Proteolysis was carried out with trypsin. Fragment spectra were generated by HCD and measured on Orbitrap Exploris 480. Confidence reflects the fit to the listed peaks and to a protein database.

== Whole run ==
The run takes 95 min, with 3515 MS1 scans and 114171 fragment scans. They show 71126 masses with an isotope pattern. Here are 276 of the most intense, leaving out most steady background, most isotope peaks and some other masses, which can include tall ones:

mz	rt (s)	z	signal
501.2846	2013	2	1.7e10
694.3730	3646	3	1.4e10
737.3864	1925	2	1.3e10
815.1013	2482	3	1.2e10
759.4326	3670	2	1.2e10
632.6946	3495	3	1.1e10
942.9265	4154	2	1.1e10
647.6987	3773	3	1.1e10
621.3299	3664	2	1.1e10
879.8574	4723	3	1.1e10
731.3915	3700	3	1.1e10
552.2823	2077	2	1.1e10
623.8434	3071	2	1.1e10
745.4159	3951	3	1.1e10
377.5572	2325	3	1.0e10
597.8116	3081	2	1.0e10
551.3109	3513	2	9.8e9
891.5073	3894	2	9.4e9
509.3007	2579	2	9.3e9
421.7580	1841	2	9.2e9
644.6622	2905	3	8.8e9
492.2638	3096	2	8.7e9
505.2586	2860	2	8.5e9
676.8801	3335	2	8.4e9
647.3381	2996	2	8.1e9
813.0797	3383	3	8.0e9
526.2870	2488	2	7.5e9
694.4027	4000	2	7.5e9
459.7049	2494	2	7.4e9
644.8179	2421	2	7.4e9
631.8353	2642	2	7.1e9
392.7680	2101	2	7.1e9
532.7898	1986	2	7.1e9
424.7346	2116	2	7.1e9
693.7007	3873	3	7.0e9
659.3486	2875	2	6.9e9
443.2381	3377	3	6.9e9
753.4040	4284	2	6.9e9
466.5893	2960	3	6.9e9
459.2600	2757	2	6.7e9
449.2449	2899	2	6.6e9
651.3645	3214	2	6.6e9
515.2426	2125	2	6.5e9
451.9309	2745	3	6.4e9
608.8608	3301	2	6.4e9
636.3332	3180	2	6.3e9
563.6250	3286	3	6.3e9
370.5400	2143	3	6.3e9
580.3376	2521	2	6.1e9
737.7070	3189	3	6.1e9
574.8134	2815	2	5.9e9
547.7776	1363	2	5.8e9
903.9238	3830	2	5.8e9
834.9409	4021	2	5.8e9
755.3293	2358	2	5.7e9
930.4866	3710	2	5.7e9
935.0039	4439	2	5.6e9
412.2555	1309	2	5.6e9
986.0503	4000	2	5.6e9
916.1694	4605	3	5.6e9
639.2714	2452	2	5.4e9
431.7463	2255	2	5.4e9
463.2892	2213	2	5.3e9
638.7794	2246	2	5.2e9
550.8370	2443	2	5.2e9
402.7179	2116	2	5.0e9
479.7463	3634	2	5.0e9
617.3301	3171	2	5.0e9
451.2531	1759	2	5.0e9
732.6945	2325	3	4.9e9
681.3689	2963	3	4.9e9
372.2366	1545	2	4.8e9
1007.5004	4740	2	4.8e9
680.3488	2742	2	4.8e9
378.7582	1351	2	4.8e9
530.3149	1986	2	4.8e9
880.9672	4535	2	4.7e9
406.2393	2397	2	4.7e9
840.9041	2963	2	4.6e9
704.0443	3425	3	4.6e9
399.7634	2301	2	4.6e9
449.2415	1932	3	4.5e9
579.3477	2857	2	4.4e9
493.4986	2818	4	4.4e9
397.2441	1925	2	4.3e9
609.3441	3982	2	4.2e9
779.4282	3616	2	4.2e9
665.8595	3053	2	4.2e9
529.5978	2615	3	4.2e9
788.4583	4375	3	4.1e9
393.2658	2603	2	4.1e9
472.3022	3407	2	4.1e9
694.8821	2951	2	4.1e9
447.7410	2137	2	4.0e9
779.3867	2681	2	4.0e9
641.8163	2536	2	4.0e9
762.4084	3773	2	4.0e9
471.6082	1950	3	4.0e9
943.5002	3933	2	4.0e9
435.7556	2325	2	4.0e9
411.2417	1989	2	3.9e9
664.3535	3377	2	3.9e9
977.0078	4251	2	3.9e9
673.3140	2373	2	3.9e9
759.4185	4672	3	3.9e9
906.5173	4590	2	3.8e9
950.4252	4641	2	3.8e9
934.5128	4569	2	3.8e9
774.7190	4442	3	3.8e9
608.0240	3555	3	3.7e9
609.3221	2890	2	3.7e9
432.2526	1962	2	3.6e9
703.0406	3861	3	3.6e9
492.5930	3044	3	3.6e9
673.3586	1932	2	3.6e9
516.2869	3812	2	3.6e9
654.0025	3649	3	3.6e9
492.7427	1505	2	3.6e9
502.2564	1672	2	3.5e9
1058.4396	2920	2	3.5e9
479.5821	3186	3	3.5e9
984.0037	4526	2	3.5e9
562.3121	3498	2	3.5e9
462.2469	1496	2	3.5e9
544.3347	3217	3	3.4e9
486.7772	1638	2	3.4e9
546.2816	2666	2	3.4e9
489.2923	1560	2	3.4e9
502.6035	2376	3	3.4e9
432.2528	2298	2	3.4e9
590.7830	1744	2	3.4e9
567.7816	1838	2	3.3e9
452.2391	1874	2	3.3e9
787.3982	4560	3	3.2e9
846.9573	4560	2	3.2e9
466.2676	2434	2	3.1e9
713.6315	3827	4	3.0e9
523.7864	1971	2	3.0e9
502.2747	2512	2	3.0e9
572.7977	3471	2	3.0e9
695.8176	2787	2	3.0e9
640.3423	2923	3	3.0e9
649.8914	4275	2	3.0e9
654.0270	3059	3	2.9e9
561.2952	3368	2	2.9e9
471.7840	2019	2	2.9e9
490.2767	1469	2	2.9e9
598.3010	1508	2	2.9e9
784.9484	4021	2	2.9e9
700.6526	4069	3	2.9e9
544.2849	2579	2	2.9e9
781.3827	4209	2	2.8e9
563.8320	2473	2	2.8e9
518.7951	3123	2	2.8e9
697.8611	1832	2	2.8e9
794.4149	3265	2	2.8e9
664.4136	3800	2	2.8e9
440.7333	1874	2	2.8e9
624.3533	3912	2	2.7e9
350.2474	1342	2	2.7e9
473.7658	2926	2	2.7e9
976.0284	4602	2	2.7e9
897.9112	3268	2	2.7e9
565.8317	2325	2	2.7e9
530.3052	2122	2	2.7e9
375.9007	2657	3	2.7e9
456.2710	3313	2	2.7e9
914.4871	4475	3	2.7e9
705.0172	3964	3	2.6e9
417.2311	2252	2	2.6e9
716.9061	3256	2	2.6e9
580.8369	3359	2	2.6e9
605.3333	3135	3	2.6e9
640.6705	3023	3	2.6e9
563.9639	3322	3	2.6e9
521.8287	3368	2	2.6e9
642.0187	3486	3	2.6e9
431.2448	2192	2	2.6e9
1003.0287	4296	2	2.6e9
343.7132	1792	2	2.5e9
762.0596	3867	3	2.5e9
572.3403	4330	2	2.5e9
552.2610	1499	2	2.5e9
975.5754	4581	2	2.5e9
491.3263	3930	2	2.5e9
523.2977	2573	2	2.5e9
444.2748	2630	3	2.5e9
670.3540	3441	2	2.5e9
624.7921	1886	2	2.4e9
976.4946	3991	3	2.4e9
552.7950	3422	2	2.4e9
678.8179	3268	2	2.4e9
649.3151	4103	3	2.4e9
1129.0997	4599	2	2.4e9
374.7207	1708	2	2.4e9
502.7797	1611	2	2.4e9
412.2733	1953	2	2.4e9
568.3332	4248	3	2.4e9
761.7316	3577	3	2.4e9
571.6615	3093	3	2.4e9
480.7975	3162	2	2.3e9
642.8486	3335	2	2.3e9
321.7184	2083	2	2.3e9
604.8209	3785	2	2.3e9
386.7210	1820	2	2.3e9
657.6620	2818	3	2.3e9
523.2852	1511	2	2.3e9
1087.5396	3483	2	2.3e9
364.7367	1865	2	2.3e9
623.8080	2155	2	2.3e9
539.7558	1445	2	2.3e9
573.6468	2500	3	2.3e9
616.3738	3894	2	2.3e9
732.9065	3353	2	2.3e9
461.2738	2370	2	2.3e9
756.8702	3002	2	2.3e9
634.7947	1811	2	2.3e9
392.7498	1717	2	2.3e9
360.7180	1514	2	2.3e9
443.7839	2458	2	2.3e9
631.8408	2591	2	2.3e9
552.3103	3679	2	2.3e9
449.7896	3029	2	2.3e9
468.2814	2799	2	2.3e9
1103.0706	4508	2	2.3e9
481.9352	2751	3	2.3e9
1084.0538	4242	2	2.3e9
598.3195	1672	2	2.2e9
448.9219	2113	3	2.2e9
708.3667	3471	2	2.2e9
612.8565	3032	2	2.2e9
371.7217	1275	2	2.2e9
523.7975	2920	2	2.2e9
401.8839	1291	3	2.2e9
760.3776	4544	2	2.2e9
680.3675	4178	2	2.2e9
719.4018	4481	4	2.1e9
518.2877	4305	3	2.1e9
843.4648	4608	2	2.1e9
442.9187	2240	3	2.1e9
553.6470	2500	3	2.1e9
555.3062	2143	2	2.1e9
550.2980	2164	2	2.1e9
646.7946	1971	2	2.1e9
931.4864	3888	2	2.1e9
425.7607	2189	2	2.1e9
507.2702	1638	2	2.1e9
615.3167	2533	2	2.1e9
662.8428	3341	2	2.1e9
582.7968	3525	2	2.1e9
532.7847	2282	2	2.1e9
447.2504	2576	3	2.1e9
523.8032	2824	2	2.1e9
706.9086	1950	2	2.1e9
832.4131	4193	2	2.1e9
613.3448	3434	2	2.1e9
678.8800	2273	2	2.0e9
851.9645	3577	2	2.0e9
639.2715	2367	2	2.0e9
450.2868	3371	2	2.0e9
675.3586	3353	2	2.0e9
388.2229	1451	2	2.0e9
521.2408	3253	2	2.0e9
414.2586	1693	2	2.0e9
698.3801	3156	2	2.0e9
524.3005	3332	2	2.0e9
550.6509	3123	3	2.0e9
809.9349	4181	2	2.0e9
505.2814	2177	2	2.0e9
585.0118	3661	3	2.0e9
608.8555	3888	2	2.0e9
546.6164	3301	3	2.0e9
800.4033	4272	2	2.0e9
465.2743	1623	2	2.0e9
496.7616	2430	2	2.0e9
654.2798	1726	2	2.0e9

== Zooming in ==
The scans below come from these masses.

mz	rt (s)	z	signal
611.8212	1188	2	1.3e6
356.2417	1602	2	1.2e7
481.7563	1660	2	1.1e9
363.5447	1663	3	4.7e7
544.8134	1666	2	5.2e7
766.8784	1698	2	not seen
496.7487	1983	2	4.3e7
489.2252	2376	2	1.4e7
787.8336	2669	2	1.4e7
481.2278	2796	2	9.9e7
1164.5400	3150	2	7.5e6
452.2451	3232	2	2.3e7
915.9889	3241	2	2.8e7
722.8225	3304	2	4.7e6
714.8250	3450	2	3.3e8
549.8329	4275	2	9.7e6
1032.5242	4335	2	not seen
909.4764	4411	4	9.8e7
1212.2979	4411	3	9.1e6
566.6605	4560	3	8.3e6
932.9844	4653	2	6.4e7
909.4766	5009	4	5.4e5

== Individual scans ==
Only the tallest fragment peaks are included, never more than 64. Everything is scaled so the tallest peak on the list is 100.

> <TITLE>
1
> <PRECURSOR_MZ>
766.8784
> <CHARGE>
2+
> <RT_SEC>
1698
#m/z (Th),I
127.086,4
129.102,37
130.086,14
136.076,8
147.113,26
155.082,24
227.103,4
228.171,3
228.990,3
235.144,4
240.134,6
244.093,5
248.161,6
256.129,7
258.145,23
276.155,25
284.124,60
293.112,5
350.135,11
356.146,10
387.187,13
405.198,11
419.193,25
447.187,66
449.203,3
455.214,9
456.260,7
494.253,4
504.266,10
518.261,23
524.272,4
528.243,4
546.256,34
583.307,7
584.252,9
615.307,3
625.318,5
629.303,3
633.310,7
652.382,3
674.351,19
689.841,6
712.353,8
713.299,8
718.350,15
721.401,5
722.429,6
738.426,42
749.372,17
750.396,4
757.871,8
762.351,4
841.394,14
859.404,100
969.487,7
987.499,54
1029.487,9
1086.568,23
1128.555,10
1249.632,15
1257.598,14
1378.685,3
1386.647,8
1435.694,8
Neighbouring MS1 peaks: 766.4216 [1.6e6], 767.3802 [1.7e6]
Proposed peptide: PGEYVKPEEVEEK (0.99)
Fragment assignments: {"a2": 127.086, "y1-H2O": 129.102, "y1-NH3": 130.086, "Y immonium": 136.076, "y1": 147.113, "b2": 155.082, "internal-PE": 227.103, "internal-VK": 228.171, "a3": 256.129, "y2-H2O": 258.145, "y2": 276.155, "b3": 284.124, "internal-EY": 293.112, "internal-GEY": 350.135, "internal-PEE": 356.146, "y3-H2O": 387.187, "y3": 405.198, "a4": 419.193, "b4": 447.187, "internal-GEYV": 449.203, "internal-PEEV": 455.214, "y8^2": 494.253, "y4": 504.266, "a5": 518.261, "b5-H2O": 528.243, "b5": 546.256, "internal-PEEVE": 584.252, "y10^2": 625.318, "b11^2": 629.303, "y5": 633.310, "b6": 674.351, "y11^2": 689.841, "internal-PEEVEE": 713.299, "y12^2": 718.350, "prec-H2O^2": 757.871, "y6": 762.351, "y7-H2O": 841.394, "y7": 859.404, "y8-H2O": 969.487, "y8": 987.499, "b9": 1029.487, "y9": 1086.568, "b10": 1128.555, "y10": 1249.632, "b11": 1257.598, "y11": 1378.685, "b12": 1386.647, "y12": 1435.694}

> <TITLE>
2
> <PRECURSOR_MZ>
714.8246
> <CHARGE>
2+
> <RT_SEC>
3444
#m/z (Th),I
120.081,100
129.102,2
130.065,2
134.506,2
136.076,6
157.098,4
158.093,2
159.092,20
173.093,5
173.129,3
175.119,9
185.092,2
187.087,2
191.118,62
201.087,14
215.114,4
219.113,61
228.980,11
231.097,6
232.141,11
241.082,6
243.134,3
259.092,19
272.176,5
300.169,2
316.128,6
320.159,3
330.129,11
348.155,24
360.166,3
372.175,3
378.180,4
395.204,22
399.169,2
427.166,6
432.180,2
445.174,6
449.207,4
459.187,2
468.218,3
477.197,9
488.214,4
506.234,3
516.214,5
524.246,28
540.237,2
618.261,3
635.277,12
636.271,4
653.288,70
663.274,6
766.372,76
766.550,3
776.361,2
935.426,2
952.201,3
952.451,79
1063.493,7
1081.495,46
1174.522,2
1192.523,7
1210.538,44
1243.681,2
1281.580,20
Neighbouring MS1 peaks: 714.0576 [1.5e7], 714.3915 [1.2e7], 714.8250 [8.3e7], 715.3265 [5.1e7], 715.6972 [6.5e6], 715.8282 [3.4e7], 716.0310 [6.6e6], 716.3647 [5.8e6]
Proposed peptide: FAEEWIEEYGR (0.99)
Fragment assignments: {"F immonium": 120.081, "Y immonium": 136.076, "y1-NH3": 158.093, "W immonium": 159.092, "internal-AE-CO": 173.093, "y1": 175.119, "a2": 191.118, "internal-AE": 201.087, "y2-NH3": 215.114, "b2": 219.113, "internal-EE-CO": 231.097, "y2": 232.141, "internal-EE-H2O": 241.082, "internal-IE": 243.134, "internal-EE": 259.092, "internal-WI-CO": 272.176, "internal-WI": 300.169, "internal-EW": 316.128, "a3": 320.159, "internal-AEE": 330.129, "b3": 348.155, "internal-IEE": 372.175, "y3-NH3": 378.180, "y3": 395.204, "internal-EEW": 445.174, "b4-H2O": 459.187, "y7-NH3^2": 468.218, "b4": 477.197, "y4-H2O": 506.234, "y4": 524.246, "y5-H2O": 635.277, "y5": 653.288, "b5": 663.274, "y6": 766.372, "b6": 776.361, "y7-NH3": 935.426, "y7": 952.451, "y8-H2O": 1063.493, "y8": 1081.495, "y9-H2O": 1192.523, "y9": 1210.538, "y10": 1281.580}

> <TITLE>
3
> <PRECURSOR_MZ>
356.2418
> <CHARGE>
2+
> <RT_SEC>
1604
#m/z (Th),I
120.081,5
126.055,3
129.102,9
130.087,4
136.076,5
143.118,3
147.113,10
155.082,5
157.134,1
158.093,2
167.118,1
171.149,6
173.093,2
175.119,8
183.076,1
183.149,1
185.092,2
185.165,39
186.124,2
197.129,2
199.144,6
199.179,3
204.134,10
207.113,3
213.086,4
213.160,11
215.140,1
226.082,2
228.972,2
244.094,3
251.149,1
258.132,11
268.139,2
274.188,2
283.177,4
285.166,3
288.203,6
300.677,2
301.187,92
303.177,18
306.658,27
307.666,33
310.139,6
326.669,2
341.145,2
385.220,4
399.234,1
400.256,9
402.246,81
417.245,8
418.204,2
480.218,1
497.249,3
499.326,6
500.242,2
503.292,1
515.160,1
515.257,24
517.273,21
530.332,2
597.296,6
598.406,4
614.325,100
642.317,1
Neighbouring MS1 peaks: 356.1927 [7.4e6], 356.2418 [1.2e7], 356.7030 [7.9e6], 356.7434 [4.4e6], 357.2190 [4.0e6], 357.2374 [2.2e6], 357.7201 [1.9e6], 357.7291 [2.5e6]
Proposed peptide: IVVVPGK (0.98)
Fragment assignments: {"y1-H2O": 129.102, "y1-NH3": 130.087, "y1": 147.113, "a2": 185.165, "y2-H2O": 186.124, "y2": 204.134, "b2": 213.160, "y3-H2O": 283.177, "y3": 301.187, "y4": 400.256, "y5": 499.326}

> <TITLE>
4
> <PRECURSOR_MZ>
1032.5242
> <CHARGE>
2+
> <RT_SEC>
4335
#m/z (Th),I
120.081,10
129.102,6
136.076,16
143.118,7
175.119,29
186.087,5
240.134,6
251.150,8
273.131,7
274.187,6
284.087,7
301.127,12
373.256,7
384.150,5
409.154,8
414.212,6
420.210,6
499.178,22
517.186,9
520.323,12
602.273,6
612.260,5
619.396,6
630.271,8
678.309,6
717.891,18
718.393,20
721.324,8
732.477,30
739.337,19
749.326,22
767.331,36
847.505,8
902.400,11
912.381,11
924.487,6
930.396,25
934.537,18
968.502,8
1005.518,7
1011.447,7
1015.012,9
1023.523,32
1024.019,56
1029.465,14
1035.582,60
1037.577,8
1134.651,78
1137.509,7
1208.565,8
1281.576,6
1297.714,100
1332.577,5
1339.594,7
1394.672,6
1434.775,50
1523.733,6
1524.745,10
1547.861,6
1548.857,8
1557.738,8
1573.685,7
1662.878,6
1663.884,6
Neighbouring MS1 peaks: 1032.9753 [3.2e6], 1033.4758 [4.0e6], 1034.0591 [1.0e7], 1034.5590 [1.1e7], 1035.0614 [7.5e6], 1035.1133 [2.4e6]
Proposed peptide: ESGQDLHYVTSDLVFVVR (0.99)
Fragment assignments: {"F immonium": 120.081, "Y immonium": 136.076, "y1": 175.119, "internal-GQ": 186.087, "internal-LH": 251.150, "y2": 274.187, "internal-HY": 301.127, "y3": 373.256, "b4-H2O": 384.150, "internal-LHY": 414.212, "b5-H2O": 499.178, "b5": 517.186, "y4": 520.323, "b6-H2O": 612.260, "y5": 619.396, "b6": 630.271, "y12^2": 717.891, "y12^2 13C": 718.393, "y6": 732.477, "a7": 739.337, "b7-H2O": 749.326, "b7": 767.331, "y7": 847.505, "a8": 902.400, "b8-H2O": 912.381, "y16^2": 924.487, "b8": 930.396, "y8": 934.537, "b9-H2O": 1011.447, "prec-H2O^2": 1023.523, "prec-NH3^2": 1024.019, "b9": 1029.465, "y9": 1035.582, "y10": 1134.651, "y11": 1297.714, "b12": 1332.577, "y12": 1434.775, "y13": 1547.861, "y13 13C": 1548.857, "y14": 1662.878, "y14 13C": 1663.884}

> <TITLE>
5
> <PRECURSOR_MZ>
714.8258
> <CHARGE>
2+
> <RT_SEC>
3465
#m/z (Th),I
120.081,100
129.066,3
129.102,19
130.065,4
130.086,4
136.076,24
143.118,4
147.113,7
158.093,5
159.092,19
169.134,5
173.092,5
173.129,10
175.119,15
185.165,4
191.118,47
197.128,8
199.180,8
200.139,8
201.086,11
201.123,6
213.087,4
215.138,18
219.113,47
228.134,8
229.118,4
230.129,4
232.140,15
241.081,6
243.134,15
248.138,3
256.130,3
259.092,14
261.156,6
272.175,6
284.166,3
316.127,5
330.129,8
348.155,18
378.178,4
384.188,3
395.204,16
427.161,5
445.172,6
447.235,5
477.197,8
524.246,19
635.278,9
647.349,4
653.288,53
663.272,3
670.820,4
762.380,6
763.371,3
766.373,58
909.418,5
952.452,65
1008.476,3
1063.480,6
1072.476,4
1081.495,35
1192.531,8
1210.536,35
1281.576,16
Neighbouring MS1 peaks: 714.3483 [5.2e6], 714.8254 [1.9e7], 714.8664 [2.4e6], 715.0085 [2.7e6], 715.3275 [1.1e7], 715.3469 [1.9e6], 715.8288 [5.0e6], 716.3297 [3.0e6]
Same precursor as scan 2 and at about the same time. Recurring here: scan 2's y3, y4, y5, y6, y7, y8, y9 and y10.
Proposed peptide: FAEEWIEEYGR (0.99)
Fragment assignments: {"F immonium": 120.081, "Y immonium": 136.076, "y1-NH3": 158.093, "W immonium": 159.092, "internal-AE-CO": 173.092, "y1": 175.119, "a2": 191.118, "internal-AE": 201.086, "internal-IE-CO": 215.138, "b2": 219.113, "y2": 232.140, "internal-EE-H2O": 241.081, "internal-IE": 243.134, "internal-EE": 259.092, "internal-EW": 316.127, "internal-AEE": 330.129, "b3": 348.155, "y3-NH3": 378.178, "y3": 395.204, "internal-EEW-H2O": 427.161, "internal-EEW": 445.172, "b4": 477.197, "y4": 524.246, "y5-H2O": 635.278, "y5": 653.288, "b5": 663.272, "y6": 766.373, "y7": 952.452, "y8-H2O": 1063.480, "y8": 1081.495, "y9-H2O": 1192.531, "y9": 1210.536, "y10": 1281.576}

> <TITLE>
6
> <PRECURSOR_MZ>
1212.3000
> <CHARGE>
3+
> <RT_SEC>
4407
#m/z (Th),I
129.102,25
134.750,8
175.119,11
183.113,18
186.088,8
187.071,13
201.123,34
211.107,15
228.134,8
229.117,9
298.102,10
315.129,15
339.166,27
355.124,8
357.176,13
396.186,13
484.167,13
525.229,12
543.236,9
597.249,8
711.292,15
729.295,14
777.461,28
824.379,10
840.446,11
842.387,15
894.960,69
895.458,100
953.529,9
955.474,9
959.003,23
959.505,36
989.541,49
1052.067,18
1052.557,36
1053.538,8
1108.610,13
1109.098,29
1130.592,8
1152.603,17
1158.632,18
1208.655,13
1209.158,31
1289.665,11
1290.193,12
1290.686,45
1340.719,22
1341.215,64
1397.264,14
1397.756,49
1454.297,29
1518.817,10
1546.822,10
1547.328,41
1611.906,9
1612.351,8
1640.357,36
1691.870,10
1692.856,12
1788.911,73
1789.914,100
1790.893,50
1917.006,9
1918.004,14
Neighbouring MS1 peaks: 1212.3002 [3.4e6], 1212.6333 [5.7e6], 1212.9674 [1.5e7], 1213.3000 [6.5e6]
Proposed peptide: EIQ[Deamidated]GEGEILTFTVISVKPPSFAHYPDYVVGIAR selected as M+1 (0.85) / something unlisted (0.15)
Fragment assignments: {"y1": 175.119, "b6-H2O": 597.249, "y7": 777.461, "y16^2": 894.960, "y16^2 13C": 895.458, "y17^2": 959.003, "y17^2 13C": 959.505, "y9": 989.541, "y19^2": 1052.067, "y20^2": 1108.610, "y10": 1152.603, "y22^2": 1208.655, "y22^2 13C": 1209.158, "y11": 1289.665, "y15": 1691.870, "y16": 1788.911, "y16 13C": 1789.914, "y17": 1917.006, "y17 13C": 1918.004}

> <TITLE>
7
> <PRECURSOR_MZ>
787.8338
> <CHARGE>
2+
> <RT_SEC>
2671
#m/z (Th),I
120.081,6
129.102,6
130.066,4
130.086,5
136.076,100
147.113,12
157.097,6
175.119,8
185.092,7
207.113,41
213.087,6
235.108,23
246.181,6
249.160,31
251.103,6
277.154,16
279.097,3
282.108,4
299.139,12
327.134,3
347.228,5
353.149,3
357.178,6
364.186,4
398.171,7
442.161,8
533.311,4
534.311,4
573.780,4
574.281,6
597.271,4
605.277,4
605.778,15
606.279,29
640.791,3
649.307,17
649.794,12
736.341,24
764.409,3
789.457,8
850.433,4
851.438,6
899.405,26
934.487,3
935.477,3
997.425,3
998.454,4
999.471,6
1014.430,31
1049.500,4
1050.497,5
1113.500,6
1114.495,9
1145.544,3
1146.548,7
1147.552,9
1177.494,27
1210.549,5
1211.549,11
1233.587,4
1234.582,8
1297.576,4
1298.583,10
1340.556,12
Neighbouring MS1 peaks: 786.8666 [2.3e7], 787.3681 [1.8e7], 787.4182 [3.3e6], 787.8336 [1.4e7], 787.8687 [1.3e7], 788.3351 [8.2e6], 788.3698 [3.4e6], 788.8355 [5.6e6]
Proposed peptide: SFYYDYSGANTMR (0.99)
Fragment assignments: {"F immonium": 120.081, "Y immonium": 136.076, "y1": 175.119, "a2": 207.113, "b2": 235.108, "internal-YS": 251.103, "internal-YD": 279.097, "internal-YY-CO": 299.139, "internal-YY": 327.134, "b3": 398.171, "internal-YYD": 442.161, "y5-H2O": 574.281, "y6": 649.307, "y7": 736.341, "y8": 899.405, "y9": 1014.430, "y10": 1177.494, "y11": 1340.556}

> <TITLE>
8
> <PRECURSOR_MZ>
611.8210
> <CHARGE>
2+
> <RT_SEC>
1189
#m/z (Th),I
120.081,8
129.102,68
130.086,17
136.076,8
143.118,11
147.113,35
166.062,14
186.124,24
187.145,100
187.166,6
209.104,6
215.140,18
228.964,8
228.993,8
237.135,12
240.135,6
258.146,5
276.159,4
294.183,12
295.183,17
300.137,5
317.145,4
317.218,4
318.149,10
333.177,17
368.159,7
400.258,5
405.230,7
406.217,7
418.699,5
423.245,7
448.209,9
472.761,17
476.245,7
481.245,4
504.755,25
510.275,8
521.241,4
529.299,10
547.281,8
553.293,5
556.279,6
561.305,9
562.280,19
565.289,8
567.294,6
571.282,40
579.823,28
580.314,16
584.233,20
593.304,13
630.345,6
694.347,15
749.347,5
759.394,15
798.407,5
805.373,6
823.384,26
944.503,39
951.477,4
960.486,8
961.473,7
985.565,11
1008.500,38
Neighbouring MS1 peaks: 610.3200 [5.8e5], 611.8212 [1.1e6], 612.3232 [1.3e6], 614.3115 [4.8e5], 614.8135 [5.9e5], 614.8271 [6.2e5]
Proposed peptide: TLGKETEM[Oxidation]GLK (0.99)
Fragment assignments: {"y1-H2O": 129.102, "y1-NH3": 130.086, "y1": 147.113, "a2": 187.145, "b2": 215.140, "y3": 317.218, "internal-M[Oxidation]GL": 318.149, "b4": 400.258, "y8^2": 476.245, "y9^2": 504.755, "b5": 529.299, "y10^2": 561.305, "prec-CH4SO^2": 579.823, "y5": 593.304, "b6": 630.345, "y6": 694.347, "b7": 759.394, "y7-H2O": 805.373, "y7": 823.384, "y9-CH4SO": 944.503, "y8": 951.477, "y9": 1008.500}

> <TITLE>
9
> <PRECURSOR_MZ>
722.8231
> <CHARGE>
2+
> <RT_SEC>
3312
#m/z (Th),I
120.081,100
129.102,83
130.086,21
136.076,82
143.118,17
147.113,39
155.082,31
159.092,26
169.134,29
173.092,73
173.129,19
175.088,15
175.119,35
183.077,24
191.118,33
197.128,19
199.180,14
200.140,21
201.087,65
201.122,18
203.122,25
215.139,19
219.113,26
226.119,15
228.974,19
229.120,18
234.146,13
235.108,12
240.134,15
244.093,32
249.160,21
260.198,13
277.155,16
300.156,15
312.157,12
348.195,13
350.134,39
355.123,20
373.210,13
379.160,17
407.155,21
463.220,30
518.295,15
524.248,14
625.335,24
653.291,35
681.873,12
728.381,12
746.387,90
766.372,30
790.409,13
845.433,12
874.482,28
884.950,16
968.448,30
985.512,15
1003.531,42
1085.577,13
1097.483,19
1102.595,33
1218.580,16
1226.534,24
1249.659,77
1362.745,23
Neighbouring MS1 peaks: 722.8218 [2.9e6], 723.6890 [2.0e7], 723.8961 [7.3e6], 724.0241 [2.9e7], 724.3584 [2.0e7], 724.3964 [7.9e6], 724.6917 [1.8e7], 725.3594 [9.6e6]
Against scan 5, this peptide measures about 15.99 Da heavier. Shared peaks include scan 5's b2, y1, y4, y5 and y6. Shifted by that mass: that scan's y7 to 968.448, y8 to 1097.483, y9 to 1226.534.
Proposed peptide: FAEEW[Oxidation]IEEYGR (0.75) / something unlisted (0.25)
Fragment assignments: {"F immonium": 120.081, "Y immonium": 136.076, "W immonium": 159.092, "y1": 175.119, "a2": 191.118, "b2": 219.113, "internal-EYG": 350.134, "y4": 524.248, "y5": 653.291, "y6": 766.372, "y7": 968.448, "y8": 1097.483, "y9": 1226.534}

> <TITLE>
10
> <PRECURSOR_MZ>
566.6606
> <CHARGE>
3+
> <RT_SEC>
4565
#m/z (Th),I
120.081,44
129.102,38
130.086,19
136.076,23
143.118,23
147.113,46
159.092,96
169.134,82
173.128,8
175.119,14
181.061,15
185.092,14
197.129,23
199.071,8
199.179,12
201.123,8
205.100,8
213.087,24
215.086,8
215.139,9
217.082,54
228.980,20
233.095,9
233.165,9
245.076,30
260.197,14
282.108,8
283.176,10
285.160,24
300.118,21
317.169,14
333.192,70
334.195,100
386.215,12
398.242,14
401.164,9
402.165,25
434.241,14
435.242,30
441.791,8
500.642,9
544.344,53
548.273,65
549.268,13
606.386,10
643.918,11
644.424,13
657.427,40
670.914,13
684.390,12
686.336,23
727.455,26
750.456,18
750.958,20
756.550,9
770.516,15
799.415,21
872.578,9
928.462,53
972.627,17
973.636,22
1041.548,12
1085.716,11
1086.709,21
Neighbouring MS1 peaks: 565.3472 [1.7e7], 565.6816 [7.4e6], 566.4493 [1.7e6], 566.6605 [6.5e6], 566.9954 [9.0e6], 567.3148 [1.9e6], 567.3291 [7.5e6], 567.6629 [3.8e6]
Proposed peptide: EEIEKGIEILGNLIK (0.99)
Fragment assignments: {"y1-H2O": 129.102, "y1-NH3": 130.086, "y1": 147.113, "y2": 260.197, "y5": 544.344, "y6": 657.427, "b6": 686.336, "y7": 770.516, "b7": 799.415, "b8": 928.462, "b9": 1041.548}

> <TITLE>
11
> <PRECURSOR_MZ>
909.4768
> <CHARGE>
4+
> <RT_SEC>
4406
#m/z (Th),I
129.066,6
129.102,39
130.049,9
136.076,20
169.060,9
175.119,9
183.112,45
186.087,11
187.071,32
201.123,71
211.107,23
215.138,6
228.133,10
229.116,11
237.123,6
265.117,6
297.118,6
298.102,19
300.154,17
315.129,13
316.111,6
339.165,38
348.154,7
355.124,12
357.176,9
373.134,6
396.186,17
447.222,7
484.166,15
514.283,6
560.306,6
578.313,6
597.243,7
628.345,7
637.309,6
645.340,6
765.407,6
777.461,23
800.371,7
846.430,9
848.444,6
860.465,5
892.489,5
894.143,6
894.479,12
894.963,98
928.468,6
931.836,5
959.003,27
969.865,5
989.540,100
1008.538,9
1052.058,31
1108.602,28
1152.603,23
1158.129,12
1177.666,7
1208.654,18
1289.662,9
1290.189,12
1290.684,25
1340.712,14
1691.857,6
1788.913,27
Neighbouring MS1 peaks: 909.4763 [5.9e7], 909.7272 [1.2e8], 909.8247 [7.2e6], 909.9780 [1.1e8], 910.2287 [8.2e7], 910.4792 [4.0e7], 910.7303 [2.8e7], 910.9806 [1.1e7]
Proposed peptide: EIQ[Deamidated]GEGEILTFTVISVKPPSFAHYPDYVVGIAR selected as M+1 (0.80) / EIQGEGEILTFTVISVKPPSFAHYPDYVVGIAR selected as M+2 (0.05)
Fragment assignments (top candidate): {"Y immonium": 136.076, "y1": 175.119, "internal-TV-H2O": 183.112, "internal-Q[Deamidated]G": 187.071, "internal-TV": 201.123, "a2": 215.138, "internal-Q[Deamidated]GE-H2O": 298.102, "internal-IQ[Deamidated]G": 300.154, "internal-Q[Deamidated]GE": 316.111, "internal-Q[Deamidated]GEG": 373.134, "internal-PPSFAH": 637.309, "y11^2": 645.340, "y7": 777.461, "y15^2": 846.430, "y8": 892.489, "y16^2": 894.963, "y17^2": 959.003, "y9": 989.540, "y18^2": 1008.538, "y19^2": 1052.058, "y20^2": 1108.602, "y10": 1152.603, "y21^2": 1158.129, "y22^2": 1208.654, "y11": 1289.662, "y15": 1691.857, "y16": 1788.913}

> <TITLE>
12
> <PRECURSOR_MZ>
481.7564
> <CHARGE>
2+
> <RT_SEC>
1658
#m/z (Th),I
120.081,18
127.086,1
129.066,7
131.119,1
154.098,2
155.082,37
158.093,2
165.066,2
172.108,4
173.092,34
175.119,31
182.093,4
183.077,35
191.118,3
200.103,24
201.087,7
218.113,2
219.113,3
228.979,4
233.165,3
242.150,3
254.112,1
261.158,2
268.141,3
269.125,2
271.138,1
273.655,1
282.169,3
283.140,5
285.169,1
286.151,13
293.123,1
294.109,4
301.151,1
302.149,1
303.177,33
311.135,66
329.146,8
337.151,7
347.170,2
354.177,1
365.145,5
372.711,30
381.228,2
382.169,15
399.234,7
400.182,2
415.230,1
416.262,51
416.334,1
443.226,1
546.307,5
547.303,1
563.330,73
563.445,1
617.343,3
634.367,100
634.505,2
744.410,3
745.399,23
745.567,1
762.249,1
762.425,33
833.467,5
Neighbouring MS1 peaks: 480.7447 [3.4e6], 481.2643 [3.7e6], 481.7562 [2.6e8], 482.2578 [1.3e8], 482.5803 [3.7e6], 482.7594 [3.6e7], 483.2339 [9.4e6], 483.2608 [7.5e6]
Proposed peptide: EAQAFLQR (0.99)
Fragment assignments: {"F immonium": 120.081, "y1-NH3": 158.093, "internal-AQ-CO": 172.108, "a2": 173.092, "y1": 175.119, "b2-H2O": 183.077, "internal-AF-CO": 191.118, "internal-AQ": 200.103, "b2": 201.087, "internal-AF": 219.113, "internal-FL-CO": 233.165, "internal-LQ": 242.150, "internal-FL": 261.158, "internal-AQA": 271.138, "y4-NH3^2": 273.655, "y4^2": 282.169, "y2-H2O": 285.169, "y2-NH3": 286.151, "a3": 301.151, "y2": 303.177, "b3-H2O": 311.135, "b3": 329.146, "internal-QAF": 347.170, "b4-H2O": 382.169, "y3-NH3": 399.234, "b4": 400.182, "y3": 416.262, "y4-NH3": 546.307, "y4": 563.330, "y5-NH3": 617.343, "y5": 634.367, "y6-NH3": 745.399, "y6": 762.425, "y7": 833.467}

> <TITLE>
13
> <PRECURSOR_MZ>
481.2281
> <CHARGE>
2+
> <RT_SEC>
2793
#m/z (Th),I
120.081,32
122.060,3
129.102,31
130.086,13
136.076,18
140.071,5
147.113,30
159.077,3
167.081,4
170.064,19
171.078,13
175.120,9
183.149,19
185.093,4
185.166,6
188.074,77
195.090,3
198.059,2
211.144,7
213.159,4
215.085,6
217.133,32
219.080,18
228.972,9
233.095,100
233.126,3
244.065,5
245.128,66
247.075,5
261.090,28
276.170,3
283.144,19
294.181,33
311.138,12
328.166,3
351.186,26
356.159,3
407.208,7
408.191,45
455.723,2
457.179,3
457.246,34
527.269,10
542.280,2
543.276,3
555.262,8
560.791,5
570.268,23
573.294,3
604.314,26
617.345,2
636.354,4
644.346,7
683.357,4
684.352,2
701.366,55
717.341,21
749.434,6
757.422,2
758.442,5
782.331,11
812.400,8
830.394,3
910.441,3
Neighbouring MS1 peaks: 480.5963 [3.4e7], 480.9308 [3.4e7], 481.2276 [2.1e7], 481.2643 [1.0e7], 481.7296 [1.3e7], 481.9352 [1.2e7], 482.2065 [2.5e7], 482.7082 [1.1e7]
Proposed peptide: MEPFYFK (0.99)
Fragment assignments: {"F immonium": 120.081, "y1-H2O": 129.102, "y1-NH3": 130.086, "Y immonium": 136.076, "y1": 147.113, "internal-PF-CO": 217.133, "a2": 233.095, "internal-PF": 245.128, "b2": 261.090, "y2-H2O": 276.170, "internal-FY-CO": 283.144, "y2": 294.181, "internal-FY": 311.138, "y5^2": 351.186, "internal-PFY": 408.191, "y3": 457.246, "internal-PFYF": 555.262, "y4": 604.314, "y5": 701.366, "y6-H2O": 812.400}

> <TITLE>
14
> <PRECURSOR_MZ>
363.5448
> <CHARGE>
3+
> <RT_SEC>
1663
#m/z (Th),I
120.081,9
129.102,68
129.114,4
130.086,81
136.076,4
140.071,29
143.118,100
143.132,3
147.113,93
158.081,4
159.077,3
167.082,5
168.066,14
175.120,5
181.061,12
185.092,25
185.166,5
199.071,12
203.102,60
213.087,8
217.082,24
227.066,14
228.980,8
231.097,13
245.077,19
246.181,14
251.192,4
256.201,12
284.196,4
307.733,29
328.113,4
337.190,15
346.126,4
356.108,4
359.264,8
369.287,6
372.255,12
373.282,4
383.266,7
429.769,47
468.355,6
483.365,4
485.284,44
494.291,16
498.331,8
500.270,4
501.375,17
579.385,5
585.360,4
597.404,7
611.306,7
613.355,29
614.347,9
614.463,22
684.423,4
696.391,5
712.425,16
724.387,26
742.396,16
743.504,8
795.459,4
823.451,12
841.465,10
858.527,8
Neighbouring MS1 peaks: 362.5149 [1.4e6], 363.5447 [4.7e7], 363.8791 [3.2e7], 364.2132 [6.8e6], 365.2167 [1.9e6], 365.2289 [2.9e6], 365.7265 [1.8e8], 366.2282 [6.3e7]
Proposed peptide: TEDELK[Methyl]LVK (0.90)
Fragment assignments: {"y1-H2O": 129.102, "y1-NH3": 130.086, "y1": 147.113, "a2": 203.102, "b2-H2O": 213.087, "internal-ED-CO": 217.082, "internal-ED-H2O": 227.066, "b2": 231.097, "internal-ED": 245.077, "y2": 246.181, "y4^2": 251.192, "internal-LK[Methyl]": 256.201, "y5^2": 307.733, "b3-H2O": 328.113, "b3": 346.126, "y3": 359.264, "internal-LK[Methyl]L": 369.287, "y6^2": 372.255, "y7^2": 429.769, "internal-LK[Methyl]LV": 468.355, "y4-H2O": 483.365, "y8-H2O^2": 485.284, "y8^2": 494.291, "internal-ELK[Methyl]L": 498.331, "internal-DELK[Methyl]": 500.270, "y4": 501.375, "y5": 614.463, "y6": 743.504, "y7": 858.527}

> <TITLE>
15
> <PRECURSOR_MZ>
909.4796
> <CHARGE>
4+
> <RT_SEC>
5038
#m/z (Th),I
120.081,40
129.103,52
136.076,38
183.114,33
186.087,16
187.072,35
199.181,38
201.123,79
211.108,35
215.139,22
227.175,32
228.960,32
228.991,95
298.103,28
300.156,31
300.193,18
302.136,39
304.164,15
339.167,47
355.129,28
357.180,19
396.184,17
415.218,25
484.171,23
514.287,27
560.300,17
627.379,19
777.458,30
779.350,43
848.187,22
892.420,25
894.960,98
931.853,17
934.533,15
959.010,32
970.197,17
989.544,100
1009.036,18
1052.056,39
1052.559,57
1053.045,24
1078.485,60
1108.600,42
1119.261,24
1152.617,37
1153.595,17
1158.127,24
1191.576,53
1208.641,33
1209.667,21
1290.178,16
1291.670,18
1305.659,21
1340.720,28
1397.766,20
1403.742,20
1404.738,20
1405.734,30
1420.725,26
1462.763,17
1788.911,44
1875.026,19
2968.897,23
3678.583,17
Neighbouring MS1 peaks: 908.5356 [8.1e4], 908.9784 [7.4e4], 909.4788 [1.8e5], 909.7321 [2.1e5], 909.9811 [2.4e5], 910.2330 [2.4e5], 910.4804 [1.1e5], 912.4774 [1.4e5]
Proposed peptide: EIQGEGEILTFTVISVKPPSFAHYPDYVVGIAR selected as M+2 (0.80) / EIQ[Deamidated]GEGEILTFTVISVKPPSFAHYPDYVVGIAR selected as M+1 (0.05)
Fragment assignments (top candidate): {"F immonium": 120.081, "Y immonium": 136.076, "a2": 215.139, "internal-GEI": 300.156, "internal-VIS": 300.193, "y7": 777.458, "y16^2": 894.960, "y17^2": 959.010, "y9": 989.544, "y19^2": 1052.056, "y19^2 13C": 1052.559, "y20^2": 1108.600, "y10": 1152.617, "b32^3": 1153.595, "y21^2": 1158.127, "y22^2": 1208.641, "y16": 1788.911}

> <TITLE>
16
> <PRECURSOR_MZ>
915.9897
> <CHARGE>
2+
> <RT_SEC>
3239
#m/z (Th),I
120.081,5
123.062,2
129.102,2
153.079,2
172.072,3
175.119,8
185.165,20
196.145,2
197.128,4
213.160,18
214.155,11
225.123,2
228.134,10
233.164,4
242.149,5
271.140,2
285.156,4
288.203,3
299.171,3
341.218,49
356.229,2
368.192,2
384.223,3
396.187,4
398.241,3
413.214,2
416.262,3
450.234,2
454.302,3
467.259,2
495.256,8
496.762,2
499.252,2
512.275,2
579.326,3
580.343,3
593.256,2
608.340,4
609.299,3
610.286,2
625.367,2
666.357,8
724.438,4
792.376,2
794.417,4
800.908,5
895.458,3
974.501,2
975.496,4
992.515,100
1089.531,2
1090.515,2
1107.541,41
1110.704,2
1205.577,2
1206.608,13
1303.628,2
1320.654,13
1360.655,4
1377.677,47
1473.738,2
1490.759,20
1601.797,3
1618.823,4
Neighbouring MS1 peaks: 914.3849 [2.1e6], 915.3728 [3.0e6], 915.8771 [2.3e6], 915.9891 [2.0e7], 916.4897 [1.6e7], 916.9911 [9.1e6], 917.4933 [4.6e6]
Proposed peptide: IVQIGNVDPTQSYQLR (0.99)
Fragment assignments: {"internal-GN": 172.072, "y1": 175.119, "a2": 185.165, "b2": 213.160, "internal-QI-CO": 214.155, "internal-VQ": 228.134, "internal-QI": 242.149, "internal-GNV": 271.140, "internal-IGN": 285.156, "y2": 288.203, "internal-QIG": 299.171, "b3": 341.218, "internal-IGNV": 384.223, "internal-VQIG": 398.241, "internal-QIGN": 413.214, "y3": 416.262, "b4": 454.302, "y8^2": 496.762, "y4": 579.326, "b6-NH3": 608.340, "b6": 625.367, "y5": 666.357, "b7": 724.438, "y6": 794.417, "y14-H2O^2": 800.908, "y7": 895.458, "y8-H2O": 974.501, "y8-NH3": 975.496, "y8": 992.515, "y9-H2O": 1089.531, "y9-NH3": 1090.515, "y9": 1107.541, "y10": 1206.608, "y11-NH3": 1303.628, "y11": 1320.654, "y12-NH3": 1360.655, "y12": 1377.677, "y13-NH3": 1473.738, "y13": 1490.759, "y14-NH3": 1601.797, "y14": 1618.823}

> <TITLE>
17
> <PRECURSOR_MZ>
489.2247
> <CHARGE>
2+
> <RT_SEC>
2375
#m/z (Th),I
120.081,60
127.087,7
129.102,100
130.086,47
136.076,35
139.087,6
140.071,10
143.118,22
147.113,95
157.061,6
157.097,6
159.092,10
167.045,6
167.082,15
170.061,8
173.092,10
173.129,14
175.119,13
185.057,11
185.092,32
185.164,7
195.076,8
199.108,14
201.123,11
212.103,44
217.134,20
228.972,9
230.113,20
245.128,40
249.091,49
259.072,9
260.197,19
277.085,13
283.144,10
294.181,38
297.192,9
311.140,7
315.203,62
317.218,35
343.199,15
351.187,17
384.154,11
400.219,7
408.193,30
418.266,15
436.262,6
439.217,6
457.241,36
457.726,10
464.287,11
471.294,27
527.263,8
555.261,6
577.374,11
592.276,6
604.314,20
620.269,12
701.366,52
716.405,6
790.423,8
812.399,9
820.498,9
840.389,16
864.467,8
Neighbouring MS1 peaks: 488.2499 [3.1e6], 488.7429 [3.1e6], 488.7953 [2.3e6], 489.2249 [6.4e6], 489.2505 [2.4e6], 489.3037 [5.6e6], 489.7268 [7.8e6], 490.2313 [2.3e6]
Compared with scan 13, this peptide measures about 15.99 Da heavier. Shared peaks include that scan's y1, y2, y3, y4, y5 and y5^2. Moved by the same mass: scan 13's b2 to 277.085.
Proposed peptide: M[Oxidation]EPFYFK (0.99)
Fragment assignments: {"F immonium": 120.081, "y1-H2O": 129.102, "y1-NH3": 130.086, "Y immonium": 136.076, "y1": 147.113, "a2": 249.091, "b2-H2O": 259.072, "b2": 277.085, "y2": 294.181, "y5^2": 351.187, "internal-PFY": 408.193, "y3": 457.241, "internal-PFYF": 555.261, "y4": 604.314, "b5-CH4SO": 620.269, "y5": 701.366, "y6-H2O": 812.399}

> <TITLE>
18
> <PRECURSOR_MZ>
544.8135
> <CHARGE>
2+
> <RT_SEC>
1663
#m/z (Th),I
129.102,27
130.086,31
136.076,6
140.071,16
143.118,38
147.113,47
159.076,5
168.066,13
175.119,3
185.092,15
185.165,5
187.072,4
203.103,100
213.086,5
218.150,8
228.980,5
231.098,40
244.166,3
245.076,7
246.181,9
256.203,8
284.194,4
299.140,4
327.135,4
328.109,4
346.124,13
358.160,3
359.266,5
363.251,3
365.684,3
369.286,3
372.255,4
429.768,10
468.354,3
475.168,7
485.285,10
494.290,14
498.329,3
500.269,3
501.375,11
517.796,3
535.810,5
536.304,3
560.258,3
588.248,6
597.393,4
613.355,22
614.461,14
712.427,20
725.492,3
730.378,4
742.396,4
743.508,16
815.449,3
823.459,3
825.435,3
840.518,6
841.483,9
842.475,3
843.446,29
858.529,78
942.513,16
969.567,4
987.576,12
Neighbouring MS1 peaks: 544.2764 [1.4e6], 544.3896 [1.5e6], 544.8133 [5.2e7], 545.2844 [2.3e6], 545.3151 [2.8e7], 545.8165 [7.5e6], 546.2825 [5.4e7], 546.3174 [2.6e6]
The same neutral mass as scan 14, in a different charge state and at about the same time. The peaks in common include that scan's y3, y4, y5, y6, y6^2, y7, y7^2 and y8^2.
Proposed peptide: TEDELK[Methyl]LVK (0.90)
Fragment assignments: {"y1-H2O": 129.102, "y1-NH3": 130.086, "y1": 147.113, "a2": 203.103, "b2-H2O": 213.086, "b2": 231.098, "internal-ED": 245.076, "y2": 246.181, "internal-LK[Methyl]": 256.203, "b3": 346.124, "internal-DEL": 358.160, "y3": 359.266, "y6-H2O^2": 363.251, "b6^2": 365.684, "internal-LK[Methyl]L": 369.286, "y6^2": 372.255, "y7^2": 429.768, "internal-LK[Methyl]LV": 468.354, "b4": 475.168, "y8-H2O^2": 485.285, "y8^2": 494.290, "internal-ELK[Methyl]L": 498.329, "internal-DELK[Methyl]": 500.269, "y4": 501.375, "prec-H2O^2": 535.810, "prec-NH3^2": 536.304, "a5": 560.258, "b5": 588.248, "y5": 614.461, "y6-H2O": 725.492, "y6": 743.508, "a7": 815.449, "b7-H2O": 825.435, "y7-H2O": 840.518, "b7": 843.446, "y7": 858.529, "b8": 942.513, "y8-H2O": 969.567, "y8": 987.576}

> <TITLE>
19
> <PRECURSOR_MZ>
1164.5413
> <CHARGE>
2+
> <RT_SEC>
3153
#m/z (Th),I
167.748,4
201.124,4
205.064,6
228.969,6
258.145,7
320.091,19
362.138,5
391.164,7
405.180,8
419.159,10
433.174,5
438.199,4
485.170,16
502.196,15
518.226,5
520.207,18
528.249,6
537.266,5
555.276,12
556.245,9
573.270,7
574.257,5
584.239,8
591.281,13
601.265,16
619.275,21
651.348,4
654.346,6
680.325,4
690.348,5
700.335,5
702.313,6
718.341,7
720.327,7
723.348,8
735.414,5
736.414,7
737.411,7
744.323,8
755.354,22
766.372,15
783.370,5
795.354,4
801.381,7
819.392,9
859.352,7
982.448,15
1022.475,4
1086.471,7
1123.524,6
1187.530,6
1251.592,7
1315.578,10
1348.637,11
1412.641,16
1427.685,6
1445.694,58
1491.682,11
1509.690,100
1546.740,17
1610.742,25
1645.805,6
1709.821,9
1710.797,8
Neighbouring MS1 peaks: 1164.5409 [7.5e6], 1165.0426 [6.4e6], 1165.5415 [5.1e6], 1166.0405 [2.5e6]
Proposed peptide: SLGMEVVTPPGATGGIDTDYM[Oxidation]AK selected as M+2 (0.90)
Fragment assignments: {"b2": 201.124, "b3": 258.145, "b5": 518.226, "y4": 528.249, "y6-CH4SO": 680.325, "y15-CH4SO^2": 723.348, "y6": 744.323, "y15^2": 755.354, "y7-CH4SO": 795.354, "y7": 859.352, "y10-CH4SO": 1022.475, "y10": 1086.471, "y11-CH4SO": 1123.524, "y11": 1187.530, "y13-CH4SO": 1251.592, "y13": 1315.578, "y14-CH4SO": 1348.637, "y14": 1412.641, "y15-CH4SO": 1445.694, "y15-H2O": 1491.682, "y15": 1509.690, "y16-CH4SO": 1546.740, "y16": 1610.742, "y17-CH4SO": 1645.805, "y17": 1709.821}

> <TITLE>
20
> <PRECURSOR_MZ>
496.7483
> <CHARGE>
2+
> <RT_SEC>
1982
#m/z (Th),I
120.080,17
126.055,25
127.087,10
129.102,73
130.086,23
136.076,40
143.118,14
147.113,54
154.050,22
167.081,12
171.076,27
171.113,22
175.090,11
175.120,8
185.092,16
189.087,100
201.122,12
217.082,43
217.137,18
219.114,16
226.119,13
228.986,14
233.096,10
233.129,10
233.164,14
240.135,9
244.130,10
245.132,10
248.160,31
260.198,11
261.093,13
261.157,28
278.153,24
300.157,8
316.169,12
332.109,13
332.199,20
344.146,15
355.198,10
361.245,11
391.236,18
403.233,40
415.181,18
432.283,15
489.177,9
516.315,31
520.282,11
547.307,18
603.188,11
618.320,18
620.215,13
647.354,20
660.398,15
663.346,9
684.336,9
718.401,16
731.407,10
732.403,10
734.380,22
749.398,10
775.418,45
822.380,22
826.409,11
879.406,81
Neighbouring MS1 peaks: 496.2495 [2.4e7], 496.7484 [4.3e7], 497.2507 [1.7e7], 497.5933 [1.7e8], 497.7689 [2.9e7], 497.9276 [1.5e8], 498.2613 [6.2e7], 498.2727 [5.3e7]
Proposed peptide: LGGNMEMIK (0.99)
Fragment assignments: {"y1-H2O": 129.102, "y1-NH3": 130.086, "a2": 143.118, "y1": 147.113, "b2": 171.113, "y2": 260.198, "y3": 391.236, "y4": 520.282, "y7": 822.380, "y8": 879.406}
Further peaks fit a co-eluting peptide: EKPSPYAAMLAANK/3 at m/z 497.59, with y2 261.157, b3 355.198, y4 403.233, y5 516.315, y6 647.354

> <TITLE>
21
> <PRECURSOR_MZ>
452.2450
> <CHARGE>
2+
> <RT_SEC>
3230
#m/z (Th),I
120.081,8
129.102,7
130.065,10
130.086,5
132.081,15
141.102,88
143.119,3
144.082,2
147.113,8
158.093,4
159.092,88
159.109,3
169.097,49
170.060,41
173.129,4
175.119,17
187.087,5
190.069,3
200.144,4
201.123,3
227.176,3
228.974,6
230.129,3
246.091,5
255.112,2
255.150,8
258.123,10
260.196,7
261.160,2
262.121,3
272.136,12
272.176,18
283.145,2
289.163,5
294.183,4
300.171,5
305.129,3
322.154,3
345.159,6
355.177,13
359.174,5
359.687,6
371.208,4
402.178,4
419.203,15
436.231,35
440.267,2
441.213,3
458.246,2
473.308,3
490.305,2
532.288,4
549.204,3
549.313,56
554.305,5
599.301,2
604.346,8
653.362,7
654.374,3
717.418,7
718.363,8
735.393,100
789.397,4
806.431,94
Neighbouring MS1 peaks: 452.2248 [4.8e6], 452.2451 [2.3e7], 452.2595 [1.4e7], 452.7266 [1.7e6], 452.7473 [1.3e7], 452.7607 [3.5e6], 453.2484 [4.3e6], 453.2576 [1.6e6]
Proposed peptide: PAWIFNR (0.99)
Fragment assignments: {"F immonium": 120.081, "a2": 141.102, "y1-NH3": 158.093, "W immonium": 159.092, "b2": 169.097, "y1": 175.119, "internal-AW-CO": 230.129, "internal-AW": 258.123, "internal-IF": 261.160, "internal-FN": 262.121, "y2-NH3": 272.136, "internal-WI-CO": 272.176, "y2": 289.163, "internal-WI": 300.171, "b3": 355.177, "y5-NH3^2": 359.687, "internal-AWI": 371.208, "y3-NH3": 419.203, "y3": 436.231, "y4-NH3": 532.288, "y4": 549.313, "y5-NH3": 718.363, "y5": 735.393, "y6": 806.431}

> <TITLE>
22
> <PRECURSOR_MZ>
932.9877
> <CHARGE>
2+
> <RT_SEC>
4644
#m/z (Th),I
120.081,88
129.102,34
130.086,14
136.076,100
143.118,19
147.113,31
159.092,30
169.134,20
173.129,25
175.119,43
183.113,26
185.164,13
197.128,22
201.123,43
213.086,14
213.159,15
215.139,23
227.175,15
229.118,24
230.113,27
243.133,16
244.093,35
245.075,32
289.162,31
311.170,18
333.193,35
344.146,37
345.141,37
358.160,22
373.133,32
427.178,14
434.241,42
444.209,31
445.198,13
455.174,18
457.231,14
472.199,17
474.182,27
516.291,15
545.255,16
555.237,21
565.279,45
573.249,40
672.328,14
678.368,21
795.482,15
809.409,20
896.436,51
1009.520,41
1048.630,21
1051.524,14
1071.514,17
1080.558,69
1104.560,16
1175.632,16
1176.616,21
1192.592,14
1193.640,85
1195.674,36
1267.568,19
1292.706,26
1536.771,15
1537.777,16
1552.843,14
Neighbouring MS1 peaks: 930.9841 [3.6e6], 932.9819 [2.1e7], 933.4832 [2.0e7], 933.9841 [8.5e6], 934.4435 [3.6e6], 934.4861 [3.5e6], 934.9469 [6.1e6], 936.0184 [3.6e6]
Proposed peptide: VTQDEVIALSMIMTWK (0.90)
Fragment assignments: {"y1-H2O": 129.102, "y1-NH3": 130.086, "y1": 147.113, "W immonium": 159.092, "a2": 173.129, "b2-H2O": 183.113, "internal-VI-CO": 185.164, "b2": 201.123, "internal-VI": 213.159, "internal-EV": 229.118, "internal-TQ": 230.113, "internal-QD": 244.093, "internal-DE": 245.075, "b3-H2O": 311.170, "y2": 333.193, "internal-DEV": 344.146, "internal-TQD": 345.141, "internal-QDE": 373.133, "b4-NH3": 427.178, "y3": 434.241, "b4": 444.209, "internal-DEVI": 457.231, "internal-TQDE": 474.182, "a5": 545.255, "b5-H2O": 555.237, "y4": 565.279, "b5": 573.249, "b6": 672.328, "y5": 678.368, "y6": 809.409, "y7": 896.436, "y8": 1009.520, "y9": 1080.558, "y10-H2O": 1175.632, "y10-NH3": 1176.616, "y10": 1193.640, "y11": 1292.706, "y13": 1536.771, "y13 13C": 1537.777}

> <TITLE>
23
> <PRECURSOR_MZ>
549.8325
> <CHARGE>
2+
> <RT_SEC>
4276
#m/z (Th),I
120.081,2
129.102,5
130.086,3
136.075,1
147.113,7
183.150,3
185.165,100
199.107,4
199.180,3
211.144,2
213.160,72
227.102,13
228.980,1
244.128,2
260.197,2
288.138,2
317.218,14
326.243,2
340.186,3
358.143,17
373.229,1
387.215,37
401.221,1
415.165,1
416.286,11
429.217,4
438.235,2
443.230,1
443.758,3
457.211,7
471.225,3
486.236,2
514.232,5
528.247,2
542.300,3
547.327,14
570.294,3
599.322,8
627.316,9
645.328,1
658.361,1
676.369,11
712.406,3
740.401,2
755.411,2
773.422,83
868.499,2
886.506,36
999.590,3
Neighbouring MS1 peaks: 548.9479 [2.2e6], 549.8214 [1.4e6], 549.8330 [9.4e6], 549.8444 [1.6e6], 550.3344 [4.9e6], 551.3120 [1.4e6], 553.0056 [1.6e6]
Proposed peptide: VILPEMVGLK (0.99)
Fragment assignments: {"y1-H2O": 129.102, "y1-NH3": 130.086, "y1": 147.113, "internal-LP-CO": 183.150, "a2": 185.165, "internal-PE-CO": 199.107, "internal-LP": 211.144, "b2": 213.160, "internal-PE": 227.102, "y2": 260.197, "internal-MVG": 288.138, "y3": 317.218, "b3": 326.243, "internal-LPE": 340.186, "internal-PEM": 358.143, "y7^2": 387.215, "internal-MVGL": 401.221, "y4": 416.286, "y8^2": 443.758, "internal-PEMV": 457.211, "internal-LPEM": 471.225, "internal-PEMVG": 514.232, "y5": 547.327, "internal-PEMVGL": 627.316, "y6-H2O": 658.361, "y6": 676.369, "y7-H2O": 755.411, "y7": 773.422, "y8-H2O": 868.499, "y8": 886.506, "y9": 999.590}

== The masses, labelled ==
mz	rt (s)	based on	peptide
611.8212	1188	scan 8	TLGKETEM[Oxidation]GLK
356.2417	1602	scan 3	IVVVPGK
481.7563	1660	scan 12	EAQAFLQR
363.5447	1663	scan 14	TEDELK[Methyl]LVK
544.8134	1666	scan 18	TEDELK[Methyl]LVK
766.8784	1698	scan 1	PGEYVKPEEVEEK
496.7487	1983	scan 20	LGGNMEMIK
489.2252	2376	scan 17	M[Oxidation]EPFYFK
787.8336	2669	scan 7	SFYYDYSGANTMR
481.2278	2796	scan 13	MEPFYFK
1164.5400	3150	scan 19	SLGMEVVTPPGATGGIDTDYM[Oxidation]AK selected as M+2
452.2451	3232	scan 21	PAWIFNR
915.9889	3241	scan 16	IVQIGNVDPTQSYQLR
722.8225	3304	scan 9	FAEEW[Oxidation]IEEYGR (uncertain)
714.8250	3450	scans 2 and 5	FAEEWIEEYGR
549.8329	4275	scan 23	VILPEMVGLK
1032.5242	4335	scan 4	ESGQDLHYVTSDLVFVVR
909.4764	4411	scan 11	EIQ[Deamidated]GEGEILTFTVISVKPPSFAHYPDYVVGIAR selected as M+1 (uncertain)
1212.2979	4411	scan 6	EIQ[Deamidated]GEGEILTFTVISVKPPSFAHYPDYVVGIAR selected as M+1
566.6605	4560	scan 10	EEIEKGIEILGNLIK
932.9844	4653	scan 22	VTQDEVIALSMIMTWK
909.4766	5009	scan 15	EIQGEGEILTFTVISVKPPSFAHYPDYVVGIAR selected as M+2 (uncertain)